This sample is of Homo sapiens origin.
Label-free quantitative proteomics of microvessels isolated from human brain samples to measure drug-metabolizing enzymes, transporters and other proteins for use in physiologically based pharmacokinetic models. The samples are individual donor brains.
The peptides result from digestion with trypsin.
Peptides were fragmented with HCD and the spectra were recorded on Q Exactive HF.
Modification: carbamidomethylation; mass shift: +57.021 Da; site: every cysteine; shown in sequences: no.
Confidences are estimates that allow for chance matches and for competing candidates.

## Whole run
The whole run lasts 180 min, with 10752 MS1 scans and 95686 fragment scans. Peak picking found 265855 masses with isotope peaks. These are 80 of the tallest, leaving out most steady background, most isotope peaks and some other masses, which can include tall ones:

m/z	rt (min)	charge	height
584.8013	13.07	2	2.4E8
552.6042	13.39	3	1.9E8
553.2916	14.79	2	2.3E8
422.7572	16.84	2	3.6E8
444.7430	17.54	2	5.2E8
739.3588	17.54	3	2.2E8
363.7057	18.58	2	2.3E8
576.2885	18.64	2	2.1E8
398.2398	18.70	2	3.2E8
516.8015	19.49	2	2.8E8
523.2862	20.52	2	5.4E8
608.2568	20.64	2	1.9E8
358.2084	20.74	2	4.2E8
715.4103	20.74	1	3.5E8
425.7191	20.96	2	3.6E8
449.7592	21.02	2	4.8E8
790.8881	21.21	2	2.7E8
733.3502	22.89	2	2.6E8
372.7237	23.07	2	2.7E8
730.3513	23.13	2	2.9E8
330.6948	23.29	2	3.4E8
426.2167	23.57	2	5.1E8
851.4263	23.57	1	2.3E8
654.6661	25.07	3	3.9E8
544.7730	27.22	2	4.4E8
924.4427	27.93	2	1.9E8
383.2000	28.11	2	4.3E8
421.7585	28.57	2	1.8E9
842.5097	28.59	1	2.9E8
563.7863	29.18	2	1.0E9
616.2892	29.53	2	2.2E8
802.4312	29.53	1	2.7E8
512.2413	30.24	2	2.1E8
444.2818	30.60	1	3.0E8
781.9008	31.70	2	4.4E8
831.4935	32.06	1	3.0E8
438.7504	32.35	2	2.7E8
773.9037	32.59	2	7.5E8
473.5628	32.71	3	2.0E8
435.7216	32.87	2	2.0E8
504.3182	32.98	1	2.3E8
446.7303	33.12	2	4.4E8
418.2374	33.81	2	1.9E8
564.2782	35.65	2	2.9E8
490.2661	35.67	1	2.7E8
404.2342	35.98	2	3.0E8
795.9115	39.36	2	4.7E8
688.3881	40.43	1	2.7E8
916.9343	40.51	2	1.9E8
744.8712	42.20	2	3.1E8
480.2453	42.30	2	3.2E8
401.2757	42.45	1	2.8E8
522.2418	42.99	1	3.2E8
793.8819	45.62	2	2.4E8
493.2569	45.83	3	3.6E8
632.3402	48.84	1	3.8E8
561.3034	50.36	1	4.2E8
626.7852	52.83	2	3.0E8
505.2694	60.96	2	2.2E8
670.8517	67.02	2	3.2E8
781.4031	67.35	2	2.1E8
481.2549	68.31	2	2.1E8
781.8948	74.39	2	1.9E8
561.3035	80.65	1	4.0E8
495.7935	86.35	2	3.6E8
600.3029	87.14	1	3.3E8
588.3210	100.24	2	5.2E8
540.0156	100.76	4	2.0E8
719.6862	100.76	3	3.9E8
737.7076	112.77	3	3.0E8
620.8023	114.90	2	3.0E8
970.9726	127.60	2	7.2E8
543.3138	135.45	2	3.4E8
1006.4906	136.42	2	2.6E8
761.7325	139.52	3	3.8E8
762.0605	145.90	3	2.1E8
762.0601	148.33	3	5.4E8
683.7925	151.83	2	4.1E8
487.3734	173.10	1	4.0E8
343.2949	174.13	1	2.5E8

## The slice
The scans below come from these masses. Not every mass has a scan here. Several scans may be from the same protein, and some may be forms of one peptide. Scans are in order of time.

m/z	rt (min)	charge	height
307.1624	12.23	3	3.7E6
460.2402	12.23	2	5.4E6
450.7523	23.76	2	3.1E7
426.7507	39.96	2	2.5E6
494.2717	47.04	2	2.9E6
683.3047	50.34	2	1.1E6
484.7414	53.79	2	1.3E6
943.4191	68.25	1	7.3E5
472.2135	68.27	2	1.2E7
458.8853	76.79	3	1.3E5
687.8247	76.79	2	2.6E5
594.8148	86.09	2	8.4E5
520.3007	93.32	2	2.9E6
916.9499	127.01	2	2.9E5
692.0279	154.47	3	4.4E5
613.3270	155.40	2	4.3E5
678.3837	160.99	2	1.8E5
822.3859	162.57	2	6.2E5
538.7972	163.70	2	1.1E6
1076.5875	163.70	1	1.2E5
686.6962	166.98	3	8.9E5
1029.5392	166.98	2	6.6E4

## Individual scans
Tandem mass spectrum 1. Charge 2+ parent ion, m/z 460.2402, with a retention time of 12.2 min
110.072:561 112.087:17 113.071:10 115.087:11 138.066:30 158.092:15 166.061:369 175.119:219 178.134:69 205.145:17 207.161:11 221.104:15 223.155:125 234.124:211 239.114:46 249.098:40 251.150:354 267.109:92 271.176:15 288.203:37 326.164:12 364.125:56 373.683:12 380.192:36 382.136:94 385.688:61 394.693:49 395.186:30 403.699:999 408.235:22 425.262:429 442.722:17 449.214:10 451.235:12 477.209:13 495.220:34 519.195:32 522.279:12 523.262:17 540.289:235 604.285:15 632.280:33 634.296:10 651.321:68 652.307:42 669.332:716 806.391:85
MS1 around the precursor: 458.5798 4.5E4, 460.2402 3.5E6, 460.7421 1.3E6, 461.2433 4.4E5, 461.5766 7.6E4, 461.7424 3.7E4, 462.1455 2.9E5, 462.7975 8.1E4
Possible peptides: {"IHEDHLR": 0.99}
Assigned peaks: immonium H = 110.072, immonium R-NH3 = 112.087, y1-NH3+ = 158.092, y1+ = 175.119, a2+ = 223.155, internal-HE-CO = 239.114, internal-HE-H2O = 249.098, b2+ = 251.150, internal-HE = 267.109, y2-NH3+ = 271.176, y2+ = 288.203, y5-H2O++ = 326.164, internal-HED-H2O = 364.125, b3+ = 380.192, internal-HED = 382.136, y6-H2O++ = 394.693, y6-NH3++ = 395.186, y6++ = 403.699, y3-NH3+ = 408.235, y3+ = 425.262, prec-H2O++ = 451.235, b4-H2O+ = 477.209, b4+ = 495.220, internal-HEDH = 519.195, y4-H2O+ = 522.279, y4-NH3+ = 523.262, y4+ = 540.289, a5+ = 604.285, b5+ = 632.280, y5-H2O+ = 651.321, y5-NH3+ = 652.307, y5+ = 669.332, y6+ = 806.391

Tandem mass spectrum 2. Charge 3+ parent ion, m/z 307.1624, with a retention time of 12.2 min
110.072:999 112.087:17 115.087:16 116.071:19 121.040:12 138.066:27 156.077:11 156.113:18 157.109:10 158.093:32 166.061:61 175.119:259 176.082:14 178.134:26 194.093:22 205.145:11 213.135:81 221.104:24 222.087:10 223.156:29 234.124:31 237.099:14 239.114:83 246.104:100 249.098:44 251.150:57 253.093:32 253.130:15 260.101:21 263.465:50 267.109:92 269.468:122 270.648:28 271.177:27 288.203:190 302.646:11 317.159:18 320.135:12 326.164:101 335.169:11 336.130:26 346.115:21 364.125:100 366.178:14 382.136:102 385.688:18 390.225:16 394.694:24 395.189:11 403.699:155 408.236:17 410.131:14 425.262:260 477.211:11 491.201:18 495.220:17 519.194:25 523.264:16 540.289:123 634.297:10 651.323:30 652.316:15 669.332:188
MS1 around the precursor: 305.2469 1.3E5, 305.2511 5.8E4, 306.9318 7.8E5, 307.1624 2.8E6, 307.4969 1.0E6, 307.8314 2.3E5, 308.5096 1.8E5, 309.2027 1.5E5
The same neutral mass as scan 1, in a different charge state and at about the same time. Recurring here: scan 1's b2+, b4+, y1+, y2+, y3+, y4+, y5+ and y6++.
Possible peptides: {"IHEDHLR": 0.99}
Assigned peaks: immonium H = 110.072, immonium R-NH3 = 112.087, y1-H2O+ = 157.109, y1-NH3+ = 158.093, y1+ = 175.119, y3++ = 213.135, a2+ = 223.156, internal-HE-CO = 239.114, internal-HE-H2O = 249.098, b2+ = 251.150, internal-DH = 253.093, internal-HE = 267.109, y6+++ = 269.468, y4++ = 270.648, y2-NH3+ = 271.177, y2+ = 288.203, y5-H2O++ = 326.164, y5++ = 335.169, internal-HED-H2O = 364.125, internal-DHL = 366.178, internal-HED = 382.136, y6-H2O++ = 394.694, y6-NH3++ = 395.189, y6++ = 403.699, y3-NH3+ = 408.236, y3+ = 425.262, b4-H2O+ = 477.211, b4+ = 495.220, internal-HEDH = 519.194, y4-NH3+ = 523.264, y4+ = 540.289, y5-H2O+ = 651.323, y5+ = 669.332

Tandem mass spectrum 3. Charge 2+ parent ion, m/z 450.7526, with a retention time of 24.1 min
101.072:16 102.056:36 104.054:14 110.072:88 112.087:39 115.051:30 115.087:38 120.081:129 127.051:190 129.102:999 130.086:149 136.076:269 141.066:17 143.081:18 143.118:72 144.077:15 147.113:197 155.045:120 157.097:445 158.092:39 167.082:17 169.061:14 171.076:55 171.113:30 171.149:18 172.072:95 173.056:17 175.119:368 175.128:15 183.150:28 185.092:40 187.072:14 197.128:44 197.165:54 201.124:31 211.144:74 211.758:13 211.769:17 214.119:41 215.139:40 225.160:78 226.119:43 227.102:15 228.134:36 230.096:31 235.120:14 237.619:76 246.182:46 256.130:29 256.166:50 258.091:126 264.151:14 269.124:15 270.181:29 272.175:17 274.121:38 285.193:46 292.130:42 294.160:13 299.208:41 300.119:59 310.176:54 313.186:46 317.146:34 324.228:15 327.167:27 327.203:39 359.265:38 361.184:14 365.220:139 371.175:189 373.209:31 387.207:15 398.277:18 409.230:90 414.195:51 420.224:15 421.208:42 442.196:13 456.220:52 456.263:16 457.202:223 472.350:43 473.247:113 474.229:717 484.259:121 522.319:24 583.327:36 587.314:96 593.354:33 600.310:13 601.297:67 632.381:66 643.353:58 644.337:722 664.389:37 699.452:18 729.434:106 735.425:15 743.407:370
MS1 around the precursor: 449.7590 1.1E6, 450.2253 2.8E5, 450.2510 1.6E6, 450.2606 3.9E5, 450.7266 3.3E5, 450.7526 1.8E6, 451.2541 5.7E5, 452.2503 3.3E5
Possible peptides: {"GNPCILVK": 0.90}
Assigned peaks: y1-H2O+ = 129.102, y1-NH3+ = 130.086, a2+ = 144.077, y1+ = 147.113, b2-NH3+ = 155.045, b2+ = 172.072, y2+ = 246.182, b3+ = 269.124, y3+ = 359.265, y6++ = 365.220, y4+ = 472.350, y5+ = 632.381, y6+ = 729.434

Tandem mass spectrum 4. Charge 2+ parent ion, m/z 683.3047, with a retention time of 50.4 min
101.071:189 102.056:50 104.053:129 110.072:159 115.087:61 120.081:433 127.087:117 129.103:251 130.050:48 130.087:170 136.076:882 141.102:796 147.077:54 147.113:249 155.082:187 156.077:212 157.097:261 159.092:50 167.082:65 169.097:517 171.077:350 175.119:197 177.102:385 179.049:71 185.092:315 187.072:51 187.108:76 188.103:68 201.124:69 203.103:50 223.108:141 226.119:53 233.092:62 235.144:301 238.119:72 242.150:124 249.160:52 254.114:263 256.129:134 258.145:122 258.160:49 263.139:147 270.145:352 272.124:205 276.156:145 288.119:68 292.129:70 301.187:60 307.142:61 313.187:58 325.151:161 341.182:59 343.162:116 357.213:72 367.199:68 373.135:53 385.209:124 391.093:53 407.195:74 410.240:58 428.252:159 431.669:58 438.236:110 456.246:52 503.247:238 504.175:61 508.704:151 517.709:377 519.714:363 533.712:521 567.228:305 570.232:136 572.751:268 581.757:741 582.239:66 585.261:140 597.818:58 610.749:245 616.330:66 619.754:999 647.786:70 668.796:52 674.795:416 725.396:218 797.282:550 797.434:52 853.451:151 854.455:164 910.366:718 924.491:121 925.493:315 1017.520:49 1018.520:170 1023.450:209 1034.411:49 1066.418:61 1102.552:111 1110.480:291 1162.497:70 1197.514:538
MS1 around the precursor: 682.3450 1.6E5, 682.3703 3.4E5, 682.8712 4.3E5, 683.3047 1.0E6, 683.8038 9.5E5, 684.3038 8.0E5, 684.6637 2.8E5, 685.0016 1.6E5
Possible peptides: {"APSSLIDDCMEK": 0.99}
Assigned peaks: immonium E = 102.056, immonium M = 104.053, y1-H2O+ = 129.103, y1-NH3+ = 130.087, a2+ = 141.102, y1+ = 147.113, b2+ = 169.097, b3-H2O+ = 238.119, internal-PSS-H2O = 254.114, b3+ = 256.129, y2-H2O+ = 258.145, internal-PSS = 272.124, y2+ = 276.156, b4-H2O+ = 325.151, b4+ = 343.162, internal-PSSL = 385.209, internal-DDC = 391.093, y3+ = 407.195, a5+ = 428.252, b5-H2O+ = 438.236, b5+ = 456.246, internal-IDDC = 504.175, y4+ = 567.228, y11++ = 647.786, prec-NH3++ = 674.795, y6+ = 797.282, y7+ = 910.366, y8+ = 1023.450, y9+ = 1110.480, y10+ = 1197.514

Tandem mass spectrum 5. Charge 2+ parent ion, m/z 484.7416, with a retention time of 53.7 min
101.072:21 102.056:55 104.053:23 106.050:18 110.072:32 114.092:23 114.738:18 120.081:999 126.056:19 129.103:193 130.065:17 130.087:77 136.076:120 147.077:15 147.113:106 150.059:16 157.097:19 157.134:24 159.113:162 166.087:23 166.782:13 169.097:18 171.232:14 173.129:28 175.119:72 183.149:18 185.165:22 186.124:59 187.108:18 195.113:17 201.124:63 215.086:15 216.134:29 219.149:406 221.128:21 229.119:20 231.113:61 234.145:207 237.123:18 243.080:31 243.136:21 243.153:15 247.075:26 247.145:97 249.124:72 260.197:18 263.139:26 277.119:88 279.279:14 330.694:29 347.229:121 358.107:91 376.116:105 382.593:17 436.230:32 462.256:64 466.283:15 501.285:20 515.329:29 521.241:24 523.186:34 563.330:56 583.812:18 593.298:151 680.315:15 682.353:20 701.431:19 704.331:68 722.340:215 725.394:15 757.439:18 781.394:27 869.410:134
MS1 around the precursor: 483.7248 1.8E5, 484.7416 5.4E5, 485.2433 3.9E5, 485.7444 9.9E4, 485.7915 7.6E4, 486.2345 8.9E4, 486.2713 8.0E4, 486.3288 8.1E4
Possible peptides: {"VFEMDISK": 0.99}
Assigned peaks: immonium E = 102.056, immonium M = 104.053, immonium F = 120.081, y1-H2O+ = 129.103, y1-NH3+ = 130.087, y1+ = 147.113, internal-IS-CO = 173.129, internal-IS = 201.124, y2-H2O+ = 216.134, a2+ = 219.149, internal-DI = 229.119, y2+ = 234.145, internal-MD = 247.075, b2+ = 247.145, internal-FE-CO = 249.124, internal-FE = 277.119, y3+ = 347.229, internal-EMD-H2O = 358.107, internal-EMD = 376.116, y4+ = 462.256, internal-FEMD = 523.186, y5+ = 593.298, y6-H2O+ = 704.331, y6+ = 722.340, y7+ = 869.410

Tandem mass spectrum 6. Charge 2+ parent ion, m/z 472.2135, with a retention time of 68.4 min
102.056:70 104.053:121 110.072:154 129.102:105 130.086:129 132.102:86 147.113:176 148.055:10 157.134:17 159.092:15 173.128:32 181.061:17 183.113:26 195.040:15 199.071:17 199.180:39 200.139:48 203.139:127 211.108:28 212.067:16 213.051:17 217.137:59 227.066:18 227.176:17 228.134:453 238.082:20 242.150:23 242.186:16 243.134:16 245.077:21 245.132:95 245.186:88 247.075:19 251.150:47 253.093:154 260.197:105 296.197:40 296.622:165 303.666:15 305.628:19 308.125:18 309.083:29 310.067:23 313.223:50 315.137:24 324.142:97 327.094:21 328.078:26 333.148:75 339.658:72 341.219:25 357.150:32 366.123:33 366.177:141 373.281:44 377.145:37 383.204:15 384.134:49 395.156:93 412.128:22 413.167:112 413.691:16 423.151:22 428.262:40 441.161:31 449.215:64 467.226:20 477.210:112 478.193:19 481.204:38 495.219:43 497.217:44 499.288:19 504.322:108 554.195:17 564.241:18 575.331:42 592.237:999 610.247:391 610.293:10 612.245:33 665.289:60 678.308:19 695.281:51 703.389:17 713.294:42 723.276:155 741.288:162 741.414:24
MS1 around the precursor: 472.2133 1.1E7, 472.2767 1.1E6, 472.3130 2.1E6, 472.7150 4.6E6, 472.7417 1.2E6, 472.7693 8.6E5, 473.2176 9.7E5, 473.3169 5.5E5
Possible peptides: {"EDLHDMLA": 0.85, "none of these": 0.15}
Assigned peaks: a1+ = 102.056, immonium M = 104.053, immonium H = 110.072, y2+ = 203.139, internal-ML-CO = 217.137, b2-H2O+ = 227.066, b2+ = 245.077, internal-ML = 245.132, internal-DM = 247.075, internal-LH = 251.150, internal-HD = 253.093, b5-H2O++ = 296.622, b5++ = 305.628, internal-DLH = 366.177, internal-HDM = 384.134, a4+ = 467.226, b4-H2O+ = 477.210, internal-DLHD = 481.204, b4+ = 495.219, internal-LHDM = 497.217, b5-H2O+ = 592.237, b5+ = 610.247, a6+ = 713.294, b6-H2O+ = 723.276, b6+ = 741.288

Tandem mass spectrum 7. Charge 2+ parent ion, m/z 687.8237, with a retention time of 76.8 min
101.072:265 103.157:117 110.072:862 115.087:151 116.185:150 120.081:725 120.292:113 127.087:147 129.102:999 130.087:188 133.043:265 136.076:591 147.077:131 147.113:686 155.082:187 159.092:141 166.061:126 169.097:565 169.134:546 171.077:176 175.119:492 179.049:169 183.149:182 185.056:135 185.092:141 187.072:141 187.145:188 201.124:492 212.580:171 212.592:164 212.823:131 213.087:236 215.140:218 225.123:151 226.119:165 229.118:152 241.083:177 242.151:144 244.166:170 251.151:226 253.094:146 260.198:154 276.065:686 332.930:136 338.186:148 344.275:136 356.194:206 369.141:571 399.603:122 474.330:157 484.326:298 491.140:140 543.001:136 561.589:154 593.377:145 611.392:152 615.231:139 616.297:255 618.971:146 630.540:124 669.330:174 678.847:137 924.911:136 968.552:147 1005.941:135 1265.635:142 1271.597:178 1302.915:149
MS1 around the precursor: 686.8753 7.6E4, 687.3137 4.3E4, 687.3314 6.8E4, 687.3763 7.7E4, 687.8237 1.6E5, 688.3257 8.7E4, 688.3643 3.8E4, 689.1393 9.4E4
Possible peptides: {"CDMEDIHTLLK": 0.99}
Assigned peaks: immonium H = 110.072, y1-H2O+ = 129.102, y1-NH3+ = 130.087, a1+ = 133.043, y1+ = 147.113, y2+ = 260.198, b2+ = 276.065, y4+ = 474.330, y5-H2O+ = 593.377, y5+ = 611.392, y8+ = 968.552

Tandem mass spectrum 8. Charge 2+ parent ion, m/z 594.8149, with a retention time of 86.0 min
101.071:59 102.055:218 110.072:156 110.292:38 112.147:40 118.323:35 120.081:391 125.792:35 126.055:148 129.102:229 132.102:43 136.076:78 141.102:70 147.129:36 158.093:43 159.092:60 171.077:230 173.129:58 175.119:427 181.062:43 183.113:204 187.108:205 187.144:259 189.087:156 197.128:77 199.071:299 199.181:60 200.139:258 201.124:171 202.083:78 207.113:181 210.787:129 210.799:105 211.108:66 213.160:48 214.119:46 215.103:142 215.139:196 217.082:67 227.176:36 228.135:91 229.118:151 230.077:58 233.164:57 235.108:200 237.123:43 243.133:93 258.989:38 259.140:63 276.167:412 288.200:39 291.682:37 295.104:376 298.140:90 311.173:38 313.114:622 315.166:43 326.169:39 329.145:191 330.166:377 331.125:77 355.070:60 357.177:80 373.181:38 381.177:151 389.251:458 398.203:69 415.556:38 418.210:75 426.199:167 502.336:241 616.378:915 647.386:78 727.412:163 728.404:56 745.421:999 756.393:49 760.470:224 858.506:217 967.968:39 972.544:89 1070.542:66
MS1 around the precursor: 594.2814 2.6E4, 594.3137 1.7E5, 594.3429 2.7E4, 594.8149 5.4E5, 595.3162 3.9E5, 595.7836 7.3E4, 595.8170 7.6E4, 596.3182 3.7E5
Possible peptides: {"ESNLENLLTR": 0.99}
Assigned peaks: a1+ = 102.055, y1-NH3+ = 158.093, y1+ = 175.119, internal-LT-CO = 187.144, a2+ = 189.087, internal-LT-H2O = 197.128, b2-H2O+ = 199.071, internal-LL-CO = 199.181, internal-NL-CO = 200.139, internal-SN = 202.083, internal-LT = 215.139, b2+ = 217.082, internal-LL = 227.176, internal-NL = 228.135, internal-LE = 243.133, y2-NH3+ = 259.140, y2+ = 276.167, b3-H2O+ = 313.114, internal-SNL = 315.166, b3+ = 331.125, internal-NLE = 357.177, y3+ = 389.251, b4-H2O+ = 426.199, y4+ = 502.336, y5+ = 616.378, y6-H2O+ = 727.412, y6+ = 745.421, y7+ = 858.506, y8+ = 972.544

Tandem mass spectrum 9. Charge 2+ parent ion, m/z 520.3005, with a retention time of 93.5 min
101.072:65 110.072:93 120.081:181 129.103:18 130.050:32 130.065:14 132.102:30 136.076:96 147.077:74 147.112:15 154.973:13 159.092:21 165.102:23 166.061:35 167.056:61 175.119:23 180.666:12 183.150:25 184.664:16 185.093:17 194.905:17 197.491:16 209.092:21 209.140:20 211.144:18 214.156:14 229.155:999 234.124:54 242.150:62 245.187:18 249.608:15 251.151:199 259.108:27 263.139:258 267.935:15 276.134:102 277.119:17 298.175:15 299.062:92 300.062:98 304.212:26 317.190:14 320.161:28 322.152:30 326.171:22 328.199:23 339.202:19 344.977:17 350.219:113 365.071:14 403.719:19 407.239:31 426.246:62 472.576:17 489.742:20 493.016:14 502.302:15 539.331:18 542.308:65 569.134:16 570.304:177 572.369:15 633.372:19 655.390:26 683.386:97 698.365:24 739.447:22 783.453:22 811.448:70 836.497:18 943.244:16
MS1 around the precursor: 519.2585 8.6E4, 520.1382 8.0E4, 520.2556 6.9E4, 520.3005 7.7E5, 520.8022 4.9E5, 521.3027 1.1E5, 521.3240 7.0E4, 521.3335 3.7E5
Possible peptides: {"LHVGYLQPL": 0.99}
Assigned peaks: immonium Q = 101.072, immonium H = 110.072, y1+ = 132.102, immonium Y = 136.076, y2-H2O+ = 211.144, internal-LQ-CO = 214.156, y2+ = 229.155, internal-LQ = 242.150, b2+ = 251.151, internal-VGY = 320.161, y3-H2O+ = 339.202, b3+ = 350.219, b4+ = 407.239, a5+ = 542.308, b5+ = 570.304, a6+ = 655.390, b6+ = 683.386, a7+ = 783.453, b7+ = 811.448

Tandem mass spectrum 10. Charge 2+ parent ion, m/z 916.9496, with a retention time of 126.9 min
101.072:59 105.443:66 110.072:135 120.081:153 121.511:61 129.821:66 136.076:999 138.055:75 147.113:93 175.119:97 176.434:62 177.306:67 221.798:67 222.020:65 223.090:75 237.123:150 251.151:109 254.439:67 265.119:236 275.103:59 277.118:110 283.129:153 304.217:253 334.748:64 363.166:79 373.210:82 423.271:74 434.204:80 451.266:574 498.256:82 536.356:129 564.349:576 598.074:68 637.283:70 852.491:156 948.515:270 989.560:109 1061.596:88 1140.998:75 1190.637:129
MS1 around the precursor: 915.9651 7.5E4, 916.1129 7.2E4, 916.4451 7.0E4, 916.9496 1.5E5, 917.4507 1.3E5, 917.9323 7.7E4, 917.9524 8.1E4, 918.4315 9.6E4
Possible peptides: {"SILHIPSAELEDSGTYT": 0.90}
Assigned peaks: immonium H = 110.072, immonium Y = 136.076, internal-LH = 251.151, y2-H2O+ = 265.119, y2+ = 283.129, a4+ = 423.271, b4+ = 451.266, internal-PSAEL = 498.256, a5+ = 536.356, b5+ = 564.349, b9+ = 948.515, b10+ = 1061.596, b11+ = 1190.637

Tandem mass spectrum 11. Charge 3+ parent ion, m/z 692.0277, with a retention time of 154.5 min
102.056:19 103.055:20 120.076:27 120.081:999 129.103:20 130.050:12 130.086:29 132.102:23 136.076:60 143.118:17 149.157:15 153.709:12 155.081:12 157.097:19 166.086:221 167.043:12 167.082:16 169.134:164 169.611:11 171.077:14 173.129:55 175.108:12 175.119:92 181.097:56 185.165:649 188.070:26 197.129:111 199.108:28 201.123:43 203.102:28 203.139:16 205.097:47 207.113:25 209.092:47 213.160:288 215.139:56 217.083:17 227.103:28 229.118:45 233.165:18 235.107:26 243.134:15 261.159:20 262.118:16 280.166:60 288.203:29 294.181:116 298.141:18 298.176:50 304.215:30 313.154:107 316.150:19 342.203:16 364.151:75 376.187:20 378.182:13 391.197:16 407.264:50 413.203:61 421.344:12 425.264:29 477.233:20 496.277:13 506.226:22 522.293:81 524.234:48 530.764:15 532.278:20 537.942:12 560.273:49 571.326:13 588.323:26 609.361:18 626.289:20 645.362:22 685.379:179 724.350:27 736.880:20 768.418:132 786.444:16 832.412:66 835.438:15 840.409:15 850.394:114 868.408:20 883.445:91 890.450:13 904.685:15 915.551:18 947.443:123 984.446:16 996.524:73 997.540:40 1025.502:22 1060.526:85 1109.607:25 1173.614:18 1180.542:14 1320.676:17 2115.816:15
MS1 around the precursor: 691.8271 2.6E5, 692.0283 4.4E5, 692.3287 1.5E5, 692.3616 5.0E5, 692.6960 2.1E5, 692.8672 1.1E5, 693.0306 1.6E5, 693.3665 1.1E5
Possible peptides: {"LVEPVTDFLLDM[Oxidation]PYHIR": 0.99}
Assigned peaks: immonium E = 102.056, immonium F = 120.081, immonium Y = 136.076, internal-PV-CO = 169.134, internal-VT-CO = 173.129, y1+ = 175.119, a2+ = 185.165, internal-PV = 197.129, internal-EP-CO = 199.108, internal-VT = 201.123, internal-EP-H2O = 209.092, b2+ = 213.160, internal-TD = 217.083, internal-EP = 227.103, internal-VE = 229.118, internal-FL-CO = 233.165, internal-FL = 261.159, internal-PVT-H2O = 280.166, y2+ = 288.203, internal-VTD-H2O = 298.141, internal-PVT = 298.176, internal-VTD = 316.150, b3+ = 342.203, internal-TDF = 364.151, internal-DFL = 376.187, internal-PVTD = 413.203, y3+ = 425.264, internal-TDFL = 477.233, y8++ = 530.764, internal-PVTDF = 560.273, y4+ = 588.323, y5+ = 685.379, y6-CH4SO+ = 768.418, y6+ = 832.412, y7-CH4SO+ = 883.445, y7+ = 947.443, y8-CH4SO+ = 996.524, y8+ = 1060.526, y9-CH4SO+ = 1109.607, y9+ = 1173.614, y10+ = 1320.676

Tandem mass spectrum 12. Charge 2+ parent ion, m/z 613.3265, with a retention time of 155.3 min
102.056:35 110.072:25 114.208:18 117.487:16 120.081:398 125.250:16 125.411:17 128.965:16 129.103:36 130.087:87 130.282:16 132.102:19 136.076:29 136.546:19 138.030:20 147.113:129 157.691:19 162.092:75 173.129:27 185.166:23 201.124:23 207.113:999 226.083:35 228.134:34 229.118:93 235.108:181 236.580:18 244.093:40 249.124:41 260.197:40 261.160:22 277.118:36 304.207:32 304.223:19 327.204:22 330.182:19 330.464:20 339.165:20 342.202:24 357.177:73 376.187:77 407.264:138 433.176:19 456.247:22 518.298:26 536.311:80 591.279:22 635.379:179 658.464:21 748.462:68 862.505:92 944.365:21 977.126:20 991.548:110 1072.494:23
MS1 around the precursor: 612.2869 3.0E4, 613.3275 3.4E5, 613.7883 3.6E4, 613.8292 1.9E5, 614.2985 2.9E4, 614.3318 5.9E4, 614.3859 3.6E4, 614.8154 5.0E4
Possible peptides: {"SFENIVEFLK": 0.99}
Assigned peaks: immonium E = 102.056, immonium F = 120.081, y1-H2O+ = 129.103, y1-NH3+ = 130.087, y1+ = 147.113, internal-VE-CO = 201.124, a2+ = 207.113, internal-EN-H2O = 226.083, internal-NI = 228.134, internal-VE = 229.118, b2+ = 235.108, internal-EN = 244.093, internal-FE-CO = 249.124, y2+ = 260.197, internal-FL = 261.160, internal-FE = 277.118, internal-NIV = 327.204, internal-ENI-H2O = 339.165, internal-IVE = 342.202, internal-ENI = 357.177, internal-VEF = 376.187, y3+ = 407.264, internal-ENIV = 456.247, y4-H2O+ = 518.298, y4+ = 536.311, b5+ = 591.279, y5+ = 635.379, y6+ = 748.462, y7+ = 862.505, y8+ = 991.548

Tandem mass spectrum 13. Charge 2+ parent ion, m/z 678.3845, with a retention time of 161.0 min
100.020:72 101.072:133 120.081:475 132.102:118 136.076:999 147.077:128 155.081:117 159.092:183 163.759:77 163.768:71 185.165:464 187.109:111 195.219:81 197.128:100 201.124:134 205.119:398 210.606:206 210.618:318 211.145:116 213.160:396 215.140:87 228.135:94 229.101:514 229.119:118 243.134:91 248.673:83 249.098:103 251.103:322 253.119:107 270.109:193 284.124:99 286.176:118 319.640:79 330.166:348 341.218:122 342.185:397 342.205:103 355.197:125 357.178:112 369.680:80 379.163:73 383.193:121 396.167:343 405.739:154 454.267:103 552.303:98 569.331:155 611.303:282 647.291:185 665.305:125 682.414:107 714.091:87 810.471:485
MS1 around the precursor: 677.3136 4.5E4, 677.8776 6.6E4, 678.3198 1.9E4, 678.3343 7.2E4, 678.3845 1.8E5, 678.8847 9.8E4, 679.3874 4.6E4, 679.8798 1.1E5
Possible peptides: {"VLENILQPMIVS": 0.99}
Assigned peaks: immonium Q = 101.072, a2+ = 185.165, y2-H2O+ = 187.109, y2+ = 205.119, b2+ = 213.160, internal-NIL = 341.218, internal-PMI = 342.185, b3+ = 342.205, internal-LEN = 357.178, b5-NH3+ = 552.303, b5+ = 569.331, b6+ = 682.414, b7+ = 810.471

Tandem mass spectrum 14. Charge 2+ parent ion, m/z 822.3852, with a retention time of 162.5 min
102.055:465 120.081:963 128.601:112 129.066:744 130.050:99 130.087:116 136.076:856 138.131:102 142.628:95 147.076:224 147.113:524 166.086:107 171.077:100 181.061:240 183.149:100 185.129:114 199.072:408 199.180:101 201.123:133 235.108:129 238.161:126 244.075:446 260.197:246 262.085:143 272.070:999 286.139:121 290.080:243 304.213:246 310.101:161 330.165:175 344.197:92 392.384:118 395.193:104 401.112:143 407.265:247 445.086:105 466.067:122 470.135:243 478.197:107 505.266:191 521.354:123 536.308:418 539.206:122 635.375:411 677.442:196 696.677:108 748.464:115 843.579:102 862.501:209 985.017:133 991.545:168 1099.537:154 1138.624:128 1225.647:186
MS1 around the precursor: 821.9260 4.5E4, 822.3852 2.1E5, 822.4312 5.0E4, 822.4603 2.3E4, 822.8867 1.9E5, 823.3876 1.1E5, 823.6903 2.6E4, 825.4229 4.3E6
Compared with scan 12, the neutral mass is about 418.12 Da heavier. Shared peaks include that scan's y1+, y2+, y3+, y4+, y5+, y6+, y7+ and y8+.
Possible peptides: {"ECESFENIVEFLK": 0.99}
Assigned peaks: a1+ = 102.055, immonium F = 120.081, y1-NH3+ = 130.087, y1+ = 147.113, internal-SF = 235.108, y2+ = 260.197, a2+ = 262.085, b2-H2O+ = 272.070, b2+ = 290.080, b3-H2O+ = 401.112, y3+ = 407.265, internal-SFEN = 478.197, y4+ = 536.308, y5+ = 635.375, y6+ = 748.464, y7+ = 862.501, y8+ = 991.545, y9+ = 1138.624, y10+ = 1225.647

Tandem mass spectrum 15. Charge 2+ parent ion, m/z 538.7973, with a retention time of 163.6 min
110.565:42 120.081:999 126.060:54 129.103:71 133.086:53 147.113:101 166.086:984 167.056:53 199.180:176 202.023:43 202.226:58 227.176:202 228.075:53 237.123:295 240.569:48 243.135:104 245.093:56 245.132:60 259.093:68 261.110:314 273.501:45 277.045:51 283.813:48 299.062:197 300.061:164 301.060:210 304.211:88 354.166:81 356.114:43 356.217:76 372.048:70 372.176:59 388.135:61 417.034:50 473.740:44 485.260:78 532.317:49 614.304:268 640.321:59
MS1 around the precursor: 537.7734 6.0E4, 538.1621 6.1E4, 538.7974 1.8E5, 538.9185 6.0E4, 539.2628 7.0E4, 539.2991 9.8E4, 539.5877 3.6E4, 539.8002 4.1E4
Possible peptides: {"LLEEEIIAF": 0.99}
Assigned peaks: immonium F = 120.081, y1+ = 166.086, a2+ = 199.180, b2+ = 227.176, y2+ = 237.123, internal-LE = 243.135, internal-EE = 259.093, internal-LEE-H2O = 354.166, b3+ = 356.217, internal-LEE = 372.176, internal-EEE = 388.135, b4+ = 485.260, b5+ = 614.304

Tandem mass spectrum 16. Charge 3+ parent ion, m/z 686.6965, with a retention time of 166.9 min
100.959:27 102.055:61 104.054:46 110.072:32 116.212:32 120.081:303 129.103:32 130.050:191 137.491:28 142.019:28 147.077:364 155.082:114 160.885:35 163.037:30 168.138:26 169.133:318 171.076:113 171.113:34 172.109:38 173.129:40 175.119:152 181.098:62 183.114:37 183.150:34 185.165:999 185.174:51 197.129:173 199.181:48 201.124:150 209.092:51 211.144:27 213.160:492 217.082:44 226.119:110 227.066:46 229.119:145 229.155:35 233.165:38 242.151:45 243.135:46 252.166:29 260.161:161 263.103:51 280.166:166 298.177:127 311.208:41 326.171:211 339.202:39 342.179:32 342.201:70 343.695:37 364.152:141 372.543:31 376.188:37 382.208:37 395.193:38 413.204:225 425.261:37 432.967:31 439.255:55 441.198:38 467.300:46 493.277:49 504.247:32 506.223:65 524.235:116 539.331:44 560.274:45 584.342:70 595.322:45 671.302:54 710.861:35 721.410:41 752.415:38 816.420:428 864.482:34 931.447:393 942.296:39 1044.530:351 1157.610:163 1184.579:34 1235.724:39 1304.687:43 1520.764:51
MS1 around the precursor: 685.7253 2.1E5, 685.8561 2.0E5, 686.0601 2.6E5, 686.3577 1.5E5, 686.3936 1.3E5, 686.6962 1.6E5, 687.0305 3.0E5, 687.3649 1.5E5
Relative to scan 11, this peptide measures about 15.99 Da lighter. Shared peaks include that scan's b2+, b3+, y1+ and y3+. Shifted by that mass: scan 11's y6+ to 816.420, y7+ to 931.447, y8+ to 1044.530, y9+ to 1157.610, y10+ to 1304.687.
Possible peptides: {"LVEPVTDFLLDMPYHIR": 0.99}
Assigned peaks: immonium E = 102.055, immonium M = 104.054, immonium H = 110.072, immonium F = 120.081, internal-PV-CO = 169.133, internal-VT-CO = 173.129, y1+ = 175.119, internal-VT-H2O = 183.114, a2+ = 185.165, internal-PV = 197.129, internal-VT = 201.124, b2+ = 213.160, internal-TD = 217.082, internal-VE = 229.119, internal-DF = 263.103, internal-PVT-H2O = 280.166, internal-PVT = 298.177, internal-VEP = 326.171, b3+ = 342.201, internal-TDF = 364.152, internal-DFL = 376.188, internal-PVTD = 413.204, y3+ = 425.261, b4+ = 439.255, internal-PVTDF = 560.274, y6+ = 816.420, y7+ = 931.447, y8+ = 1044.530, y9+ = 1157.610, y10+ = 1304.687, y12+ = 1520.764

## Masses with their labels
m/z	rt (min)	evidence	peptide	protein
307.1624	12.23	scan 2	IHEDHLR	MYL9
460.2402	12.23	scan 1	IHEDHLR	MYL9
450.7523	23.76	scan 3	GNPCILVK	ATP1B3
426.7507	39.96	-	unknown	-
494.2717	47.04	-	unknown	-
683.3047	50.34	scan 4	APSSLIDDCMEK	TBC1D4
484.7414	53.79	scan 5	VFEMDISK	TBC1D4
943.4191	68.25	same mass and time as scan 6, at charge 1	EDLHDMLA	MYL9 (or a close relative)
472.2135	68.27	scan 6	EDLHDMLA	MYL9 (or a close relative)
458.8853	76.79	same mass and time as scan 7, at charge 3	CDMEDIHTLLK	TBC1D4
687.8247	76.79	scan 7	CDMEDIHTLLK	TBC1D4
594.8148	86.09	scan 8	ESNLENLLTR	TBC1D4
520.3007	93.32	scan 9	LHVGYLQPL	ATP1B3
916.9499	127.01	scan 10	SILHIPSAELEDSGTYT	PDGFRB
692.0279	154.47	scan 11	LVEPVTDFLLDM[Oxidation]PYHIR	PDGFRB
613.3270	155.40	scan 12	SFENIVEFLK	TBC1D4
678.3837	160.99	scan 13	VLENILQPMIVS	MYO5A
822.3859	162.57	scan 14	ECESFENIVEFLK	TBC1D4
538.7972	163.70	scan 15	LLEEEIIAF	SEPTIN10
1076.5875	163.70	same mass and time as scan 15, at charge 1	LLEEEIIAF	SEPTIN10
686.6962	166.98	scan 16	LVEPVTDFLLDMPYHIR	PDGFRB
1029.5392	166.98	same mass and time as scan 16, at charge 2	LVEPVTDFLLDMPYHIR	PDGFRB

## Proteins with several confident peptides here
- Scans 1, 2 and 6: 2 peptides of Myosin regulatory light polypeptide 9 (MYL9, P24844). These scans cover residues 52-59 and 118-124 of its 172 residues. 1 of the peptides could also come from a close relative.
- Scans 3 and 9: 2 peptides of Sodium/potassium-transporting ATPase subunit beta-3 (ATP1B3, P54709). These scans cover residues 167-174 and 222-230 of its 279 residues.
- Scans 4, 5, 7, 8, 12 and 14: 6 peptides of TBC1 domain family member 4 (TBC1D4, O60343). These scans cover residues 217-228, 906-916, 1133-1145, 1163-1170 and 1231-1240 of its 1298 residues.
- Scans 10, 11 and 16: 2 peptides of Platelet-derived growth factor receptor beta (PDGFRB, P09619). These scans cover residues 257-290 of its 1106 residues.